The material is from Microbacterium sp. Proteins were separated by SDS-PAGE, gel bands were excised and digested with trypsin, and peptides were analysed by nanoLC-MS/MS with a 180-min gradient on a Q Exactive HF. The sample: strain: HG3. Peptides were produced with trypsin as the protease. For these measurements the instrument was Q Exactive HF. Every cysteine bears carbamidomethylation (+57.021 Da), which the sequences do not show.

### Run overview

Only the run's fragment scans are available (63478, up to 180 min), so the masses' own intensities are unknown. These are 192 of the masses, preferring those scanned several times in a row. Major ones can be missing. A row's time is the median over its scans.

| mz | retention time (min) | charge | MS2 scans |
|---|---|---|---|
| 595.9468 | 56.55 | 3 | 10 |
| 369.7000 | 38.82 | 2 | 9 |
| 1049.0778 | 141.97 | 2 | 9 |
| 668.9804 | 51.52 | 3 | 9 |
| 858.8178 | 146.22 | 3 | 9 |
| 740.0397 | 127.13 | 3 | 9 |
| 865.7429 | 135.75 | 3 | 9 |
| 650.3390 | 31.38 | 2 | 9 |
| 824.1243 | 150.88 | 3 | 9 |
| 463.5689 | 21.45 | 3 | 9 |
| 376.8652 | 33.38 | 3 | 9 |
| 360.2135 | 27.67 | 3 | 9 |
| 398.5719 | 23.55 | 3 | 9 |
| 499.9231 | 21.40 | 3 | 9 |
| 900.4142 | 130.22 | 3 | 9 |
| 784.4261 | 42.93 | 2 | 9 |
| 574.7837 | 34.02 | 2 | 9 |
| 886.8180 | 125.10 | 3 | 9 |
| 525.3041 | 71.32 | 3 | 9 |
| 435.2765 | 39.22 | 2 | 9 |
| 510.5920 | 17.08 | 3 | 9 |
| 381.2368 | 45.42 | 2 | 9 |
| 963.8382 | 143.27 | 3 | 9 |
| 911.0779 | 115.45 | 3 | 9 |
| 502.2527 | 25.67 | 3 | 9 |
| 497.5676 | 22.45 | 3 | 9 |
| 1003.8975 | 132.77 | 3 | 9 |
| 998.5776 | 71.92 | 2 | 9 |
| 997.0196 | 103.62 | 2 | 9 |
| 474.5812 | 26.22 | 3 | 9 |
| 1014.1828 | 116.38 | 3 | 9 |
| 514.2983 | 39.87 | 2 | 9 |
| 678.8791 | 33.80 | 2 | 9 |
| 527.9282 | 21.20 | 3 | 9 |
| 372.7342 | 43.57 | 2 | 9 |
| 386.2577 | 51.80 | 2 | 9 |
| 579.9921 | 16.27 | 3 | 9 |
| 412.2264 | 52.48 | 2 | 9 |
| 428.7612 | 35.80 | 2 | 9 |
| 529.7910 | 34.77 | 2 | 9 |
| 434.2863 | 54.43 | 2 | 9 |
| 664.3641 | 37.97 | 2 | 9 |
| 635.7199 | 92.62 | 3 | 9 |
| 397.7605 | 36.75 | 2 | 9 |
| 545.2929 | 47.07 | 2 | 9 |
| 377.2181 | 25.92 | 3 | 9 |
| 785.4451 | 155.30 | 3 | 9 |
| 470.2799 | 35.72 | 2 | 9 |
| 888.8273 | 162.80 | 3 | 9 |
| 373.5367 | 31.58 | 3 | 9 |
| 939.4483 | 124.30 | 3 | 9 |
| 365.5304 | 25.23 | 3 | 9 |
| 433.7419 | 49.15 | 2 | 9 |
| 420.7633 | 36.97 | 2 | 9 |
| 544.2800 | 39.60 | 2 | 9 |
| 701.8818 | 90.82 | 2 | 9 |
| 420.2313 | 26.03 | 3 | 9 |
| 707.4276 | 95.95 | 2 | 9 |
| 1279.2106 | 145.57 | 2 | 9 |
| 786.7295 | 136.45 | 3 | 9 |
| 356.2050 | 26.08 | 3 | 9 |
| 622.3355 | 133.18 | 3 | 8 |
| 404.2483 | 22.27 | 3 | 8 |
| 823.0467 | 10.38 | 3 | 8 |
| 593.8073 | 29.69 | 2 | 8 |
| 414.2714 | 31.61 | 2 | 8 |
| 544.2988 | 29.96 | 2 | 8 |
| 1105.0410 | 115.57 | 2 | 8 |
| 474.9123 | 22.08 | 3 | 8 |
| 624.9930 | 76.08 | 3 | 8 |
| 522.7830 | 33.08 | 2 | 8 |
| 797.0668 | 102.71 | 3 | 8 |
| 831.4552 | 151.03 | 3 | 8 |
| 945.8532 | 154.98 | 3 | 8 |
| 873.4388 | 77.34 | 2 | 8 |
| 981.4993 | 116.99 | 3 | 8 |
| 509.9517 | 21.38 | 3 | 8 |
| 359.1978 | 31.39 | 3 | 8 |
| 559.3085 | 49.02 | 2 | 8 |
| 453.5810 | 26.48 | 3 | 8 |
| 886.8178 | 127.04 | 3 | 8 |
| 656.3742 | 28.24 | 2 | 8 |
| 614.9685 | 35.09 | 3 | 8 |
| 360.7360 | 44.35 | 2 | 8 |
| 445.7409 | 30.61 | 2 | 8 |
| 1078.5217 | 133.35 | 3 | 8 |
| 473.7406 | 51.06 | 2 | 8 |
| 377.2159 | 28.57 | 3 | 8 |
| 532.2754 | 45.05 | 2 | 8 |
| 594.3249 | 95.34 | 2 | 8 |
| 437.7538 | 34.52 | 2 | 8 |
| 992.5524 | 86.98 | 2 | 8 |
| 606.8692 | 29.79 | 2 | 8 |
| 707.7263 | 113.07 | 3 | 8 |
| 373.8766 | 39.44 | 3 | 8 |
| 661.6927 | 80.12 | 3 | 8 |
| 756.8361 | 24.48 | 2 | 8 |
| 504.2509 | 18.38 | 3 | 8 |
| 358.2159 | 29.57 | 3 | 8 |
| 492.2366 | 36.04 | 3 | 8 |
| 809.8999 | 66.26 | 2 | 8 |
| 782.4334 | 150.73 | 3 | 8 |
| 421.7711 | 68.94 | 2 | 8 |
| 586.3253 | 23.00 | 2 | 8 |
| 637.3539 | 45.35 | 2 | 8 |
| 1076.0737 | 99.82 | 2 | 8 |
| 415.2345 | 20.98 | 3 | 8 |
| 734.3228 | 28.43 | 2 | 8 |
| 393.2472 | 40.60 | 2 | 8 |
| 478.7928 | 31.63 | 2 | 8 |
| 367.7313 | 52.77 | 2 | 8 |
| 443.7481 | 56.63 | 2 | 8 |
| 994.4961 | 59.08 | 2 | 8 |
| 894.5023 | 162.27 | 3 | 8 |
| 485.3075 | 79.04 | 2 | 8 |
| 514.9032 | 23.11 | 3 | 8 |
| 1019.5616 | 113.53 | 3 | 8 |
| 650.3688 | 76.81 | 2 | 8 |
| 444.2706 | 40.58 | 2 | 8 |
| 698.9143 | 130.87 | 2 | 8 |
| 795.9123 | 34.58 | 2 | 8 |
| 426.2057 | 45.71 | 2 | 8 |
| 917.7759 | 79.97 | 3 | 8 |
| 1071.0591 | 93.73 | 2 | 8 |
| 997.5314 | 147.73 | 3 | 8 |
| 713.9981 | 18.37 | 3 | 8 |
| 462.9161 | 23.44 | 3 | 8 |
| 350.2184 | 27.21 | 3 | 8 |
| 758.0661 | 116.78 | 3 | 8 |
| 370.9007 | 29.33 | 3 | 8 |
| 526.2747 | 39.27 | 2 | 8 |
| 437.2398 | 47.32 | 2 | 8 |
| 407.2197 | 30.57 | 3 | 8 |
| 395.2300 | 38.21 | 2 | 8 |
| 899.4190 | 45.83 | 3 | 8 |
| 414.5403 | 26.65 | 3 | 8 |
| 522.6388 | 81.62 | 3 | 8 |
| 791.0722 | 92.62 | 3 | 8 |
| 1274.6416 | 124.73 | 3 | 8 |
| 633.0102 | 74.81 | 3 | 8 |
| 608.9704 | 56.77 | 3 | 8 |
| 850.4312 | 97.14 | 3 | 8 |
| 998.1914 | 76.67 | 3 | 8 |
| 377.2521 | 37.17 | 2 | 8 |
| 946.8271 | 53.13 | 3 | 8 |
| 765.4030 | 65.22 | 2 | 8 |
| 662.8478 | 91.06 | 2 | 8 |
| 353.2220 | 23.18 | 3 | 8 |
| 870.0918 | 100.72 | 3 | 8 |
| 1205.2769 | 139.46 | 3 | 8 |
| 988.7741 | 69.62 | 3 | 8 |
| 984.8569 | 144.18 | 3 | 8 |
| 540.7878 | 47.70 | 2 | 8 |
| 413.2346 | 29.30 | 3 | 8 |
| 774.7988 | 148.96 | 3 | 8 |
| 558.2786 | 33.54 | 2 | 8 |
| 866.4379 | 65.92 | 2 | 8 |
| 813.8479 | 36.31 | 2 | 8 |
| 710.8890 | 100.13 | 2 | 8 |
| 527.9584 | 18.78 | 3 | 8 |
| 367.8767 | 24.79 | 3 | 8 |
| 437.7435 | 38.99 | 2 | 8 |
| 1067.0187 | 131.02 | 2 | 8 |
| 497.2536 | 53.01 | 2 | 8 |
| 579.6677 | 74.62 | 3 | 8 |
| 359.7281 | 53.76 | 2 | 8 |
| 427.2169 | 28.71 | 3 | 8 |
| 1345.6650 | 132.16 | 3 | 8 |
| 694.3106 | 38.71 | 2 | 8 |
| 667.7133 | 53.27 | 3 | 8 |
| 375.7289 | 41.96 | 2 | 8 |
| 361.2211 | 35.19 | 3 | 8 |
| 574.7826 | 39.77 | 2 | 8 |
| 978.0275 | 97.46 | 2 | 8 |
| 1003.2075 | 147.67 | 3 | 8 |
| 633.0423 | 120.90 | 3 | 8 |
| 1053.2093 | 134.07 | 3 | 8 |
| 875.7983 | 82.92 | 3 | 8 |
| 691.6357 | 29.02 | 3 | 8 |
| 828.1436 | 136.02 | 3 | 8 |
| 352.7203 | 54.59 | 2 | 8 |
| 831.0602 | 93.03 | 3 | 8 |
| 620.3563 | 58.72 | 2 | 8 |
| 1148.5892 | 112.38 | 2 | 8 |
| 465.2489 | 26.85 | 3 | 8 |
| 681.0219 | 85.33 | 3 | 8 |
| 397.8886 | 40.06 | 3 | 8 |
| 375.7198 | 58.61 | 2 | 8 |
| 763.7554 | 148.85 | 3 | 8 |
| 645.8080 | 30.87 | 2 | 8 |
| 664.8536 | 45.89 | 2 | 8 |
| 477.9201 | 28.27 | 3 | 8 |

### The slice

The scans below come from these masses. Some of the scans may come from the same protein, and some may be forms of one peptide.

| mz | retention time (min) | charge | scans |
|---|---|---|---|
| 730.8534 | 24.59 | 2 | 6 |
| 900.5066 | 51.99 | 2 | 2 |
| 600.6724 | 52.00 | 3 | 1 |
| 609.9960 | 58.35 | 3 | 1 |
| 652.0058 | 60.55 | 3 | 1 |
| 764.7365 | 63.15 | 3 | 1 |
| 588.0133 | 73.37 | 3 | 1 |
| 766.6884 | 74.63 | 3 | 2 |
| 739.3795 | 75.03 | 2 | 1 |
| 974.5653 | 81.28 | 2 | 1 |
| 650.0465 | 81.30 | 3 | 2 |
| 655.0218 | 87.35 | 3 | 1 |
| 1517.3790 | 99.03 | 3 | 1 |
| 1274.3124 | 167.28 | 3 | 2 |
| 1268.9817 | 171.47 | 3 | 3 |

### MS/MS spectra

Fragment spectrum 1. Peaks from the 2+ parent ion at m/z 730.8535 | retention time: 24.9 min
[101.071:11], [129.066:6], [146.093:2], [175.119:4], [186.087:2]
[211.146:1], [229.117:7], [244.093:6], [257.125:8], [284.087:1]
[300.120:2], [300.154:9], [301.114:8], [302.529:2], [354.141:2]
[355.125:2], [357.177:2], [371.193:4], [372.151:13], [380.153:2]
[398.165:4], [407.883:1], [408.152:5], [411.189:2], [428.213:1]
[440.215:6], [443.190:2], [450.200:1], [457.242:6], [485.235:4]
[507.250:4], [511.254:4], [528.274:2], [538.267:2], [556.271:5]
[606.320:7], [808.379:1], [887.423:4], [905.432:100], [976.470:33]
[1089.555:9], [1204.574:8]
Peak labels: y1 = 175.119; y5 = 507.250; y6 = 606.320; y8 = 808.379; y9 = 905.432; y10 = 976.470; y11 = 1089.555; y12 = 1204.574; b2 = 129.066; b3 = 257.125; b4 = 372.151; b5 = 485.235; b6 = 556.271; y9-H2O = 887.423; b4-H2O = 354.141; b4-NH3 = 355.125; b6-H2O = 538.267; a2 = 101.071; a5 = 457.242; a6 = 528.274; int. GQ = 186.087; int. DL = 229.117; int. QD = 244.093; int. PSD = 300.120; int. DLA = 300.154; int. GQD = 301.114; int. QDL = 357.177; int. QDLA = 428.213
Sequence: AGQDLAPSDVSSSAR
Estimated confidence: 99%
Not ruled out: -

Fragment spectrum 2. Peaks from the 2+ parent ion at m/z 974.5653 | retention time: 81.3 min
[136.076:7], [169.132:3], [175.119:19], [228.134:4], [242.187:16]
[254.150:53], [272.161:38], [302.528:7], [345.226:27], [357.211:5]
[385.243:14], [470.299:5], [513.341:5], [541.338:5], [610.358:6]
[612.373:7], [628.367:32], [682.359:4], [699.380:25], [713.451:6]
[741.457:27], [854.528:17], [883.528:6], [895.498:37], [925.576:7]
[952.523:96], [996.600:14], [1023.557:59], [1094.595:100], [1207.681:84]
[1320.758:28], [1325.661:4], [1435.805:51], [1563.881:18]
Peak labels: y1 = 175.119; y3 = 345.226; y7 = 699.380; y9 = 895.498; y10 = 952.523; y11 = 1023.557; y12 = 1094.595; y13 = 1207.681; y14 = 1320.758; y15 = 1435.805; y16 = 1563.881; b3 = 272.161; b4 = 385.243; b5 = 513.341; b6 = 628.367; b7 = 741.457; b8 = 854.528; b9 = 925.576; b10 = 996.600; y7-NH3 = 682.359; b3-H2O = 254.150; b6-H2O = 610.358; a7 = 713.451; int. LK = 242.187; int. LKD = 357.211; int. LLKD = 470.299
Sequence: GTLLKDIIAAGPVPAADAVR
Estimated confidence: 99%
Not ruled out: -

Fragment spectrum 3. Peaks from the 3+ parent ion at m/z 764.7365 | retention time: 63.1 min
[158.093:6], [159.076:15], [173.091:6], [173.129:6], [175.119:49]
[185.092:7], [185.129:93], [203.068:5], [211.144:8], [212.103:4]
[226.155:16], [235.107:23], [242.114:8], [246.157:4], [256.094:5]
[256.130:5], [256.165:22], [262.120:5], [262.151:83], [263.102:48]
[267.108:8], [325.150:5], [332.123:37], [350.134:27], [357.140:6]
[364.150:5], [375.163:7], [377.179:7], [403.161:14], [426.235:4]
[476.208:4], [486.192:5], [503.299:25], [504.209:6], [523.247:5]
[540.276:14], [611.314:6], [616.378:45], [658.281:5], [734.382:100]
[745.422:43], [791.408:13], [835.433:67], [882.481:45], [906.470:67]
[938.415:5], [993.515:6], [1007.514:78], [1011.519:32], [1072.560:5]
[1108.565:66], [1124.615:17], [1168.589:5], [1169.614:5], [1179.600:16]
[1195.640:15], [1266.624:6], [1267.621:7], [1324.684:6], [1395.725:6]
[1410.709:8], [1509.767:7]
Peak labels: y1 = 175.119; y2 = 246.157; y5 = 503.299; y6 = 616.378; y7 = 745.422; y8 = 882.481; y9 = 1011.519; y10 = 1124.615; y11 = 1195.640; y14 = 1509.767; b2 = 185.129; b3 = 256.165; b12 = 1168.589; b14 = 1410.709; y1-NH3 = 158.093; y9-H2O = 993.515; b5-H2O = 426.235; b6-H2O = 540.276; int. PKDAQA = 611.314
Sequence: LAASTNPKDAQALEHELGSLAR
Estimated confidence: 99%
Not ruled out: -
Likely co-fragmented peptide: FDSATTATPLFDSR (2+, m/z 764.87): y2 = 262.151; b2 = 263.102; b3 = 350.134; y3 = 377.179; y6 = 734.382; y7 = 835.433; y8 = 906.470; y9 = 1007.514; y10 = 1108.565; y11 = 1179.600; y12 = 1266.624

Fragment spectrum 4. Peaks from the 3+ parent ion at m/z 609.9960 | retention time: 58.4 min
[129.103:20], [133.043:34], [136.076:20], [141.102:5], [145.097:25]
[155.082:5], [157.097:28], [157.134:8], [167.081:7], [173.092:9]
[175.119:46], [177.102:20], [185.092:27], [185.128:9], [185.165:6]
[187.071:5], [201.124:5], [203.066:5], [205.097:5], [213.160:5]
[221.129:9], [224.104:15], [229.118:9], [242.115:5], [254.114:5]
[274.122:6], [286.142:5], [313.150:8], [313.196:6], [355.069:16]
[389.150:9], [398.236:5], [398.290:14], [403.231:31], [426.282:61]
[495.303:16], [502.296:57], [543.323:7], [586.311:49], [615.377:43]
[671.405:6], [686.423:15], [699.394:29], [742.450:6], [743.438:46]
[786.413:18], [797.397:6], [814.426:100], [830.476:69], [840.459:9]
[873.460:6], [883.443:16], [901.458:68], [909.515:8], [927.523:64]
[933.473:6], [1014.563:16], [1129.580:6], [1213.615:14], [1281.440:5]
Peak labels: y1 = 175.119; y3 = 403.231; y4 = 502.296; y5 = 615.377; y6 = 686.423; y7 = 743.438; y8 = 830.476; y9 = 927.523; y10 = 1014.563; y11 = 1129.580; b3 = 313.196; b4 = 426.282; b5 = 586.311; b6 = 699.394; b7 = 814.426; b8 = 901.458; b12 = 1213.615; y9-H2O = 909.515; b7-NH3 = 797.397; b8-H2O = 883.443; a4 = 398.290; a6 = 671.405; a8 = 873.460; int. GV-CO = 129.103; int. GV = 157.097; int. AI-CO = 157.134; int. SP-H2O = 167.081; int. SP = 185.092; int. AI = 185.128; int. VI-CO = 185.165; int. LD-CO = 201.124; int. DS = 203.066; int. VI = 213.160; int. PSG-H2O = 224.104; int. LD = 229.118; int. PSG = 242.115; int. IC = 274.122; int. PSGA = 313.150; int. CLD = 389.150; imm(C(cam)) = 133.043
Sequence: RGVICLDSPSGAIVVER
Estimated confidence: 99%
Not ruled out: -

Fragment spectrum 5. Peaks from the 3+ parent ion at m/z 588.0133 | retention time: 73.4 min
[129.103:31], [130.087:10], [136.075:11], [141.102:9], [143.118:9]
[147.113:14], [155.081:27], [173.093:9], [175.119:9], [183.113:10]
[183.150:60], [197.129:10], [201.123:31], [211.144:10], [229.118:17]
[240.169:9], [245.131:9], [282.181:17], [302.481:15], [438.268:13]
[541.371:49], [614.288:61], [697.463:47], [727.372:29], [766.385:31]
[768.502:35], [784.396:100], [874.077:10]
Peak labels: y1 = 147.113; y5 = 541.371; y7 = 697.463; y8 = 768.502; b6 = 614.288; b7 = 727.372; b8 = 784.396; y1-H2O = 129.103; y1-NH3 = 130.087; b8-H2O = 766.385; int. GP = 155.081; int. PL-CO = 183.150; int. VP = 197.129; int. PL = 211.144; int. PLA = 282.181
Sequence: RAAGEELGPLAGVPLAIK
Estimated confidence: 90%
Not ruled out: -

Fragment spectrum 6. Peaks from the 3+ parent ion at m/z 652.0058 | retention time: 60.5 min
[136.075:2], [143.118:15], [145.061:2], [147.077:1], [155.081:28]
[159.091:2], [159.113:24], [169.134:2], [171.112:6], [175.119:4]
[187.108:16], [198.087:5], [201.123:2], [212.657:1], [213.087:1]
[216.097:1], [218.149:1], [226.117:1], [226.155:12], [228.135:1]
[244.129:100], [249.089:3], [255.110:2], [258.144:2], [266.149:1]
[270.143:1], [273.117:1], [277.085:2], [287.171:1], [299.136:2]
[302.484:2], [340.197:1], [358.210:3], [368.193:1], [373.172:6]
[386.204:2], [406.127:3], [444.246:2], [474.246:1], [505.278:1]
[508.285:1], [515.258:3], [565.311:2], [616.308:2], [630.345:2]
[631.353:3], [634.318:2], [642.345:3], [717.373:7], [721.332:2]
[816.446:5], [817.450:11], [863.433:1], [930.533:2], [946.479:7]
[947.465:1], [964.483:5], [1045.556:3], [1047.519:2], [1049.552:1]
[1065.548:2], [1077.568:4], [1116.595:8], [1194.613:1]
Peak labels: y2 = 147.077; y3 = 244.129; b2 = 171.112; b3 = 228.135; b5 = 386.204; b7 = 634.318; y3-H2O = 226.117; b5-H2O = 368.193; b6-H2O = 515.258; b7-H2O = 616.308; a2 = 143.118; a5 = 358.210; int. GSA-H2O = 198.087; int. GSA = 216.097; int. PSN = 299.136; int. PKPGQ = 508.285; int. PKPGQG = 565.311
Sequence: GIGSAFTPKPGQGPSNTLPGA
Estimated confidence: 90%
Not ruled out: -
Likely co-fragmented peptide: SVADIVSPDSLAK (2+, m/z 651.35): b2 = 187.108; y2 = 218.149; b3 = 258.144; b4 = 373.172; y6 = 630.345; y7 = 717.373; y8 = 816.446

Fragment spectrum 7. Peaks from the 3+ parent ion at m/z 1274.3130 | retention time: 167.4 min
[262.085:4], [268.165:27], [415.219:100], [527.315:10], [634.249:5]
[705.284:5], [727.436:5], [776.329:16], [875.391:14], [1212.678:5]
Peak labels: y4 = 415.219; y12 = 1212.678; b2 = 262.085; b6 = 634.249; b7 = 705.284; b8 = 776.329; b9 = 875.391; int. GLP = 268.165
Sequence: M(+15.99)NETAAAAVAGTATVADIFTTAQDTAVASLKDLGLPVAE
Estimated confidence: 60%
Not ruled out: other, probability 40%

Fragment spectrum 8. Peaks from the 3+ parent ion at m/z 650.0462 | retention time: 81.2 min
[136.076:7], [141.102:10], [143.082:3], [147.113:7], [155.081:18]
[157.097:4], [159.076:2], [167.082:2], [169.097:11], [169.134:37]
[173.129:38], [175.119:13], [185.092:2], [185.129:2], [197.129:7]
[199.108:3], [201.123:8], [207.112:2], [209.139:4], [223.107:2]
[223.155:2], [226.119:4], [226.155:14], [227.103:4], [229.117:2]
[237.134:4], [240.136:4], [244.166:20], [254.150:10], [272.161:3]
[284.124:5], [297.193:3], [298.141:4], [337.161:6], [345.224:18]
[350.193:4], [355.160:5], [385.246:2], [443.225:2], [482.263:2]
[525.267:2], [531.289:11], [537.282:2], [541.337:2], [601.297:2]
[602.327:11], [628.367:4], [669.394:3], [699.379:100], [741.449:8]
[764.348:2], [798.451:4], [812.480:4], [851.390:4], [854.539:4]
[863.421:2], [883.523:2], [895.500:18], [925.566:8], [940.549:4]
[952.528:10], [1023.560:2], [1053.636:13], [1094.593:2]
Same neutral mass as scan 2, at another charge and at about the same time. Recurring here: scan 2's b9, y1, y3, y7, y9, y10, y11 and y12.
Peak labels: y1 = 175.119; y3 = 345.224; y5 = 531.289; y6 = 602.327; y7 = 699.379; y7++ = 350.193; y8 = 798.451; y9 = 895.500; y10 = 952.528; y11 = 1023.560; y12 = 1094.593; b2 = 159.076; b3 = 272.161; b4 = 385.246; b6 = 628.367; b7 = 741.449; b8 = 854.539; b9 = 925.566; b11 = 1053.636; y4-NH3 = 443.225; b3-H2O = 254.150; a3 = 244.166; int. PA-CO = 141.102; int. AA = 143.082; int. GP = 155.081; int. PA = 169.097; int. PV-CO = 169.134; int. IA = 185.129; int. PV = 197.129; int. DI-CO = 201.123; int. AGP = 226.119; int. DI = 229.117; int. PAA = 240.136; int. PAAD = 355.160; int. PAADAV = 525.267
Sequence: GTLLKDIIAAGPVPAADAVR
Estimated confidence: 99%
Not ruled out: -

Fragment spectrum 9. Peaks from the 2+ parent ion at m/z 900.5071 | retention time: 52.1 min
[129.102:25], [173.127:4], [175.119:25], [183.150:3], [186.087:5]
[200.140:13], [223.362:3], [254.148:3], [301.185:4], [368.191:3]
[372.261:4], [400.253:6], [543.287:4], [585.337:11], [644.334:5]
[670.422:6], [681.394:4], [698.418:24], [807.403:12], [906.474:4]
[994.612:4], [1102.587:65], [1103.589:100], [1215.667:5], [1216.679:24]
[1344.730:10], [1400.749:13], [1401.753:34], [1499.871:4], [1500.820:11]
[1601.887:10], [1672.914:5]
Peak labels: y1 = 175.119; y5 = 543.287; y6 = 644.334; y7 = 807.403; y8 = 906.474; y10 = 1102.587; y11 = 1215.667; y13 = 1400.749; b2 = 200.140; b3 = 301.185; b4 = 400.253; b6 = 585.337; b7 = 698.418; b7-NH3 = 681.394; a4 = 372.261; a7 = 670.422; int. GQ = 186.087; int. GPV = 254.148
Sequence: KATVGQLPVVYTGPVDR
Estimated confidence: 99%
Not ruled out: -

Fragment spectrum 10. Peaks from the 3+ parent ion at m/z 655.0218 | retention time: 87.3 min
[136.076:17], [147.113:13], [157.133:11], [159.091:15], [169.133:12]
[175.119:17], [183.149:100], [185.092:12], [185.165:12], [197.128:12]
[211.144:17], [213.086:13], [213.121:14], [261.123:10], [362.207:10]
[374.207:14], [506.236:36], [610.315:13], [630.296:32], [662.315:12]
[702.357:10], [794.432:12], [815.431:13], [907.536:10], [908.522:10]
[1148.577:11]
Peak labels: y1 = 147.113; y3 = 362.207; y5 = 610.315; y7 = 794.432; y8 = 907.536; b5 = 630.296; imm(W) = 159.091
Sequence: SREAWPSQILAITFTNK with an M+1 precursor
Estimated confidence: 90%
Not ruled out: -

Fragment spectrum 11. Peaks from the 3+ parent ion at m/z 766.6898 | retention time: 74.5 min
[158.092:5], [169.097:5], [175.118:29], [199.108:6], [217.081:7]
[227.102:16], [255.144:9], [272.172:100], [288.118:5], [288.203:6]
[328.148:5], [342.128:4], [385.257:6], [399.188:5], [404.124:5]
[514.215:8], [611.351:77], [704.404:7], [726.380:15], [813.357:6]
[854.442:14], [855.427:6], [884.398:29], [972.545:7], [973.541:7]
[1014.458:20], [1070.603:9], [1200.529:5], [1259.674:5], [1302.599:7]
Peak labels: y1 = 175.118; y2 = 272.172; y3 = 385.257; y5 = 611.351; y6 = 726.380; y7 = 854.442; y8 = 1014.458; y10 = 1200.529; b2 = 169.097; b4 = 399.188; b8 = 813.357; b9 = 884.398; y1-NH3 = 158.092; y2-NH3 = 255.144; int. PT = 199.108; int. TD = 217.081; int. PE = 227.102; int. TDA = 288.118; int. PTE = 328.148; int. DPE = 342.128; int. CQD = 404.124; int. PTEAD = 514.215
Sequence: APTEADIDAITDACQDPEIPR
Estimated confidence: 99%
Not ruled out: -

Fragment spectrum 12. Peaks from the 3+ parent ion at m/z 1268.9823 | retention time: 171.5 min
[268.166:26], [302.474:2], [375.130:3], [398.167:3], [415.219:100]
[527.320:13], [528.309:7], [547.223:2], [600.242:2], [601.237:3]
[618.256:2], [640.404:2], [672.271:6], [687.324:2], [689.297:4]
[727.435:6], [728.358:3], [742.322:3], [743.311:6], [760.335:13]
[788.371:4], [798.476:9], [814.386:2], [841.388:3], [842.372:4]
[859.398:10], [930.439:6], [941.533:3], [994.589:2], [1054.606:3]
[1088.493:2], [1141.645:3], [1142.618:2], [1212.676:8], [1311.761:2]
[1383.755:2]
Peak labels: y4 = 415.219; y5 = 528.309; y9 = 941.533; y10 = 1054.606; y11 = 1141.645; y12 = 1212.676; y13 = 1311.761; b3 = 375.130; b5 = 547.223; b6 = 618.256; b7 = 689.297; b8 = 760.335; b9 = 859.398; b10 = 930.439; b12 = 1088.493; b6-H2O = 600.242; b6-NH3 = 601.237; b7-NH3 = 672.271; b8-H2O = 742.322; b8-NH3 = 743.311; b9-H2O = 841.388; b9-NH3 = 842.372; int. GLP = 268.166
Sequence: MNETAAAAVAGTATVADIFTTAQDTAVASLKDLGLPVAE
Estimated confidence: 90%
Not ruled out: -

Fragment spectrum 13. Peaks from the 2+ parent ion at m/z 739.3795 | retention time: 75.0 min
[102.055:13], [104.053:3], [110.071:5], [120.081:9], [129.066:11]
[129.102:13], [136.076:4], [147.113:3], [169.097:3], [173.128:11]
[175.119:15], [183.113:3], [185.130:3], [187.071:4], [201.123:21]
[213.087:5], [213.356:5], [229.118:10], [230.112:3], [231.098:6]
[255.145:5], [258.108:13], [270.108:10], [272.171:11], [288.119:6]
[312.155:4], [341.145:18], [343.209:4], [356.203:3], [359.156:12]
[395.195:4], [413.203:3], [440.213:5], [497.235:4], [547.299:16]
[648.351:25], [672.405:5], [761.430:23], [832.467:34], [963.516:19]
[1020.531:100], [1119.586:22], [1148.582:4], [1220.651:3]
Peak labels: y1 = 175.119; y2 = 272.171; y3 = 343.209; y5 = 547.299; y6 = 648.351; y7 = 761.430; y8 = 832.467; y9 = 963.516; y10 = 1020.531; y11 = 1119.586; y12 = 1220.651; b2 = 129.066; b3 = 258.108; b4 = 359.156; y2-NH3 = 255.145; b4-H2O = 341.145; b5-H2O = 440.213; b6-H2O = 497.235; a3 = 230.112; int. AP = 169.097; int. TV-CO = 173.128; int. TV-H2O = 183.113; int. AL = 185.130; int. GE = 187.071; int. TV = 201.123; int. ET-H2O = 213.087; int. ET = 231.098; int. GET-H2O = 270.108; int. GET = 288.119; imm(E) = 102.055; imm(M) = 104.053; imm(F) = 120.081
Sequence: AGETVGMALTGFAPR
Estimated confidence: 99%
Not ruled out: -

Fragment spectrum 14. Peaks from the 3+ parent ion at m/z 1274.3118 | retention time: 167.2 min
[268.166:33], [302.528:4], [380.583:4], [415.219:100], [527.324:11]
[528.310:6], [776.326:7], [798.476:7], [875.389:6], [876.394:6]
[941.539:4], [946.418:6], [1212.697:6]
Against scan 12, this peptide measures about 15.99 Da heavier. The peaks in common include that scan's y4, y5, y9 and y12. Moved by the same mass: that scan's b8 to 776.326, b9 to 875.389, b10 to 946.418.
Peak labels: y4 = 415.219; y5 = 528.310; y9 = 941.539; y12 = 1212.697; b8 = 776.326; b9 = 875.389; b10 = 946.418; int. GLP = 268.166; b9 isotope = 876.394
Sequence: M(+15.99)NETAAAAVAGTATVADIFTTAQDTAVASLKDLGLPVAE
Estimated confidence: 60%
Not ruled out: other, probability 40%

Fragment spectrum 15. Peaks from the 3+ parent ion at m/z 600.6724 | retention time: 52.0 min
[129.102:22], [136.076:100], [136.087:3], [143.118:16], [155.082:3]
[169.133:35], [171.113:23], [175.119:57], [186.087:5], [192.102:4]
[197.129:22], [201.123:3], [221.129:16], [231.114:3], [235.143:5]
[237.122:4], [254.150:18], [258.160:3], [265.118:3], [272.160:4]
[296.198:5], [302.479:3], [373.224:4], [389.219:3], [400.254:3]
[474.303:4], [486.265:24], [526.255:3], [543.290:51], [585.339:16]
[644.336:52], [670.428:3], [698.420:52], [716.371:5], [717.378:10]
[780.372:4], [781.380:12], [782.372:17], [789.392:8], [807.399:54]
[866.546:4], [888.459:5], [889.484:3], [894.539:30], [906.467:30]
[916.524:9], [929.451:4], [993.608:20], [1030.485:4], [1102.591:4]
The same neutral mass as scan 9, in a different charge state and at about the same time. Shared peaks include scan 9's b6, b7, y1, y5, y6, y7, y8 and y10.
Peak labels: y1 = 175.119; y3 = 389.219; y4 = 486.265; y5 = 543.290; y6 = 644.336; y7 = 807.399; y8 = 906.467; y10 = 1102.591; b4 = 400.254; b6 = 585.339; b7 = 698.420; b9 = 894.539; b10 = 993.608; y5-NH3 = 526.255; y7-H2O = 789.392; y8-H2O = 888.459; a7 = 670.428; a9 = 866.546; int. GP = 155.082; int. PV-CO = 169.133; int. GQ = 186.087; int. PV = 197.129; int. TV = 201.123; int. YT-CO = 237.122; int. GPV = 254.150; int. YT = 265.118; int. ATV = 272.160; int. PVV = 296.198; imm(Y) = 136.076
Sequence: KATVGQLPVVYTGPVDR
Estimated confidence: 99%
Not ruled out: -

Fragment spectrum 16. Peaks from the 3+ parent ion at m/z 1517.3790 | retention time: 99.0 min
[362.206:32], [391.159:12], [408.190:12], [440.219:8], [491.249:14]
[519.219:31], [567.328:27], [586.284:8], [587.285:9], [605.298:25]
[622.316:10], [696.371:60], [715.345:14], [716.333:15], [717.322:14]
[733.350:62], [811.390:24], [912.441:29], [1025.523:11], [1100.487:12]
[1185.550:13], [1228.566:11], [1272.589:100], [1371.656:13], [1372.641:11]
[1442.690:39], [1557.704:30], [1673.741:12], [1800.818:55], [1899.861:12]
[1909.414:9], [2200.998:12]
Peak labels: no assignments
Sequence: no peptide assigned

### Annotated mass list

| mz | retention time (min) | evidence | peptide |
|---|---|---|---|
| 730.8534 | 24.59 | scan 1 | AGQDLAPSDVSSSAR |
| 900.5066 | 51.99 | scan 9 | KATVGQLPVVYTGPVDR |
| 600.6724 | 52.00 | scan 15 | KATVGQLPVVYTGPVDR |
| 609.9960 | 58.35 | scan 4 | RGVICLDSPSGAIVVER |
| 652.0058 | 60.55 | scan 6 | GIGSAFTPKPGQGPSNTLPGA |
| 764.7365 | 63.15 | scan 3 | LAASTNPKDAQALEHELGSLAR |
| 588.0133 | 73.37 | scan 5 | RAAGEELGPLAGVPLAIK |
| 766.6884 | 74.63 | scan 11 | APTEADIDAITDACQDPEIPR |
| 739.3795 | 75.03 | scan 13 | AGETVGMALTGFAPR |
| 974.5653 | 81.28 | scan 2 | GTLLKDIIAAGPVPAADAVR |
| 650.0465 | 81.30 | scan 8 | GTLLKDIIAAGPVPAADAVR |
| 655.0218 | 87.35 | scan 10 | SREAWPSQILAITFTNK with an M+1 precursor |
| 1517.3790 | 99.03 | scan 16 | no label |
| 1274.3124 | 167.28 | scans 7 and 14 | M(+15.99)NETAAAAVAGTATVADIFTTAQDTAVASLKDLGLPVAE (uncertain) |
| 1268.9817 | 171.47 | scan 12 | MNETAAAAVAGTATVADIFTTAQDTAVASLKDLGLPVAE |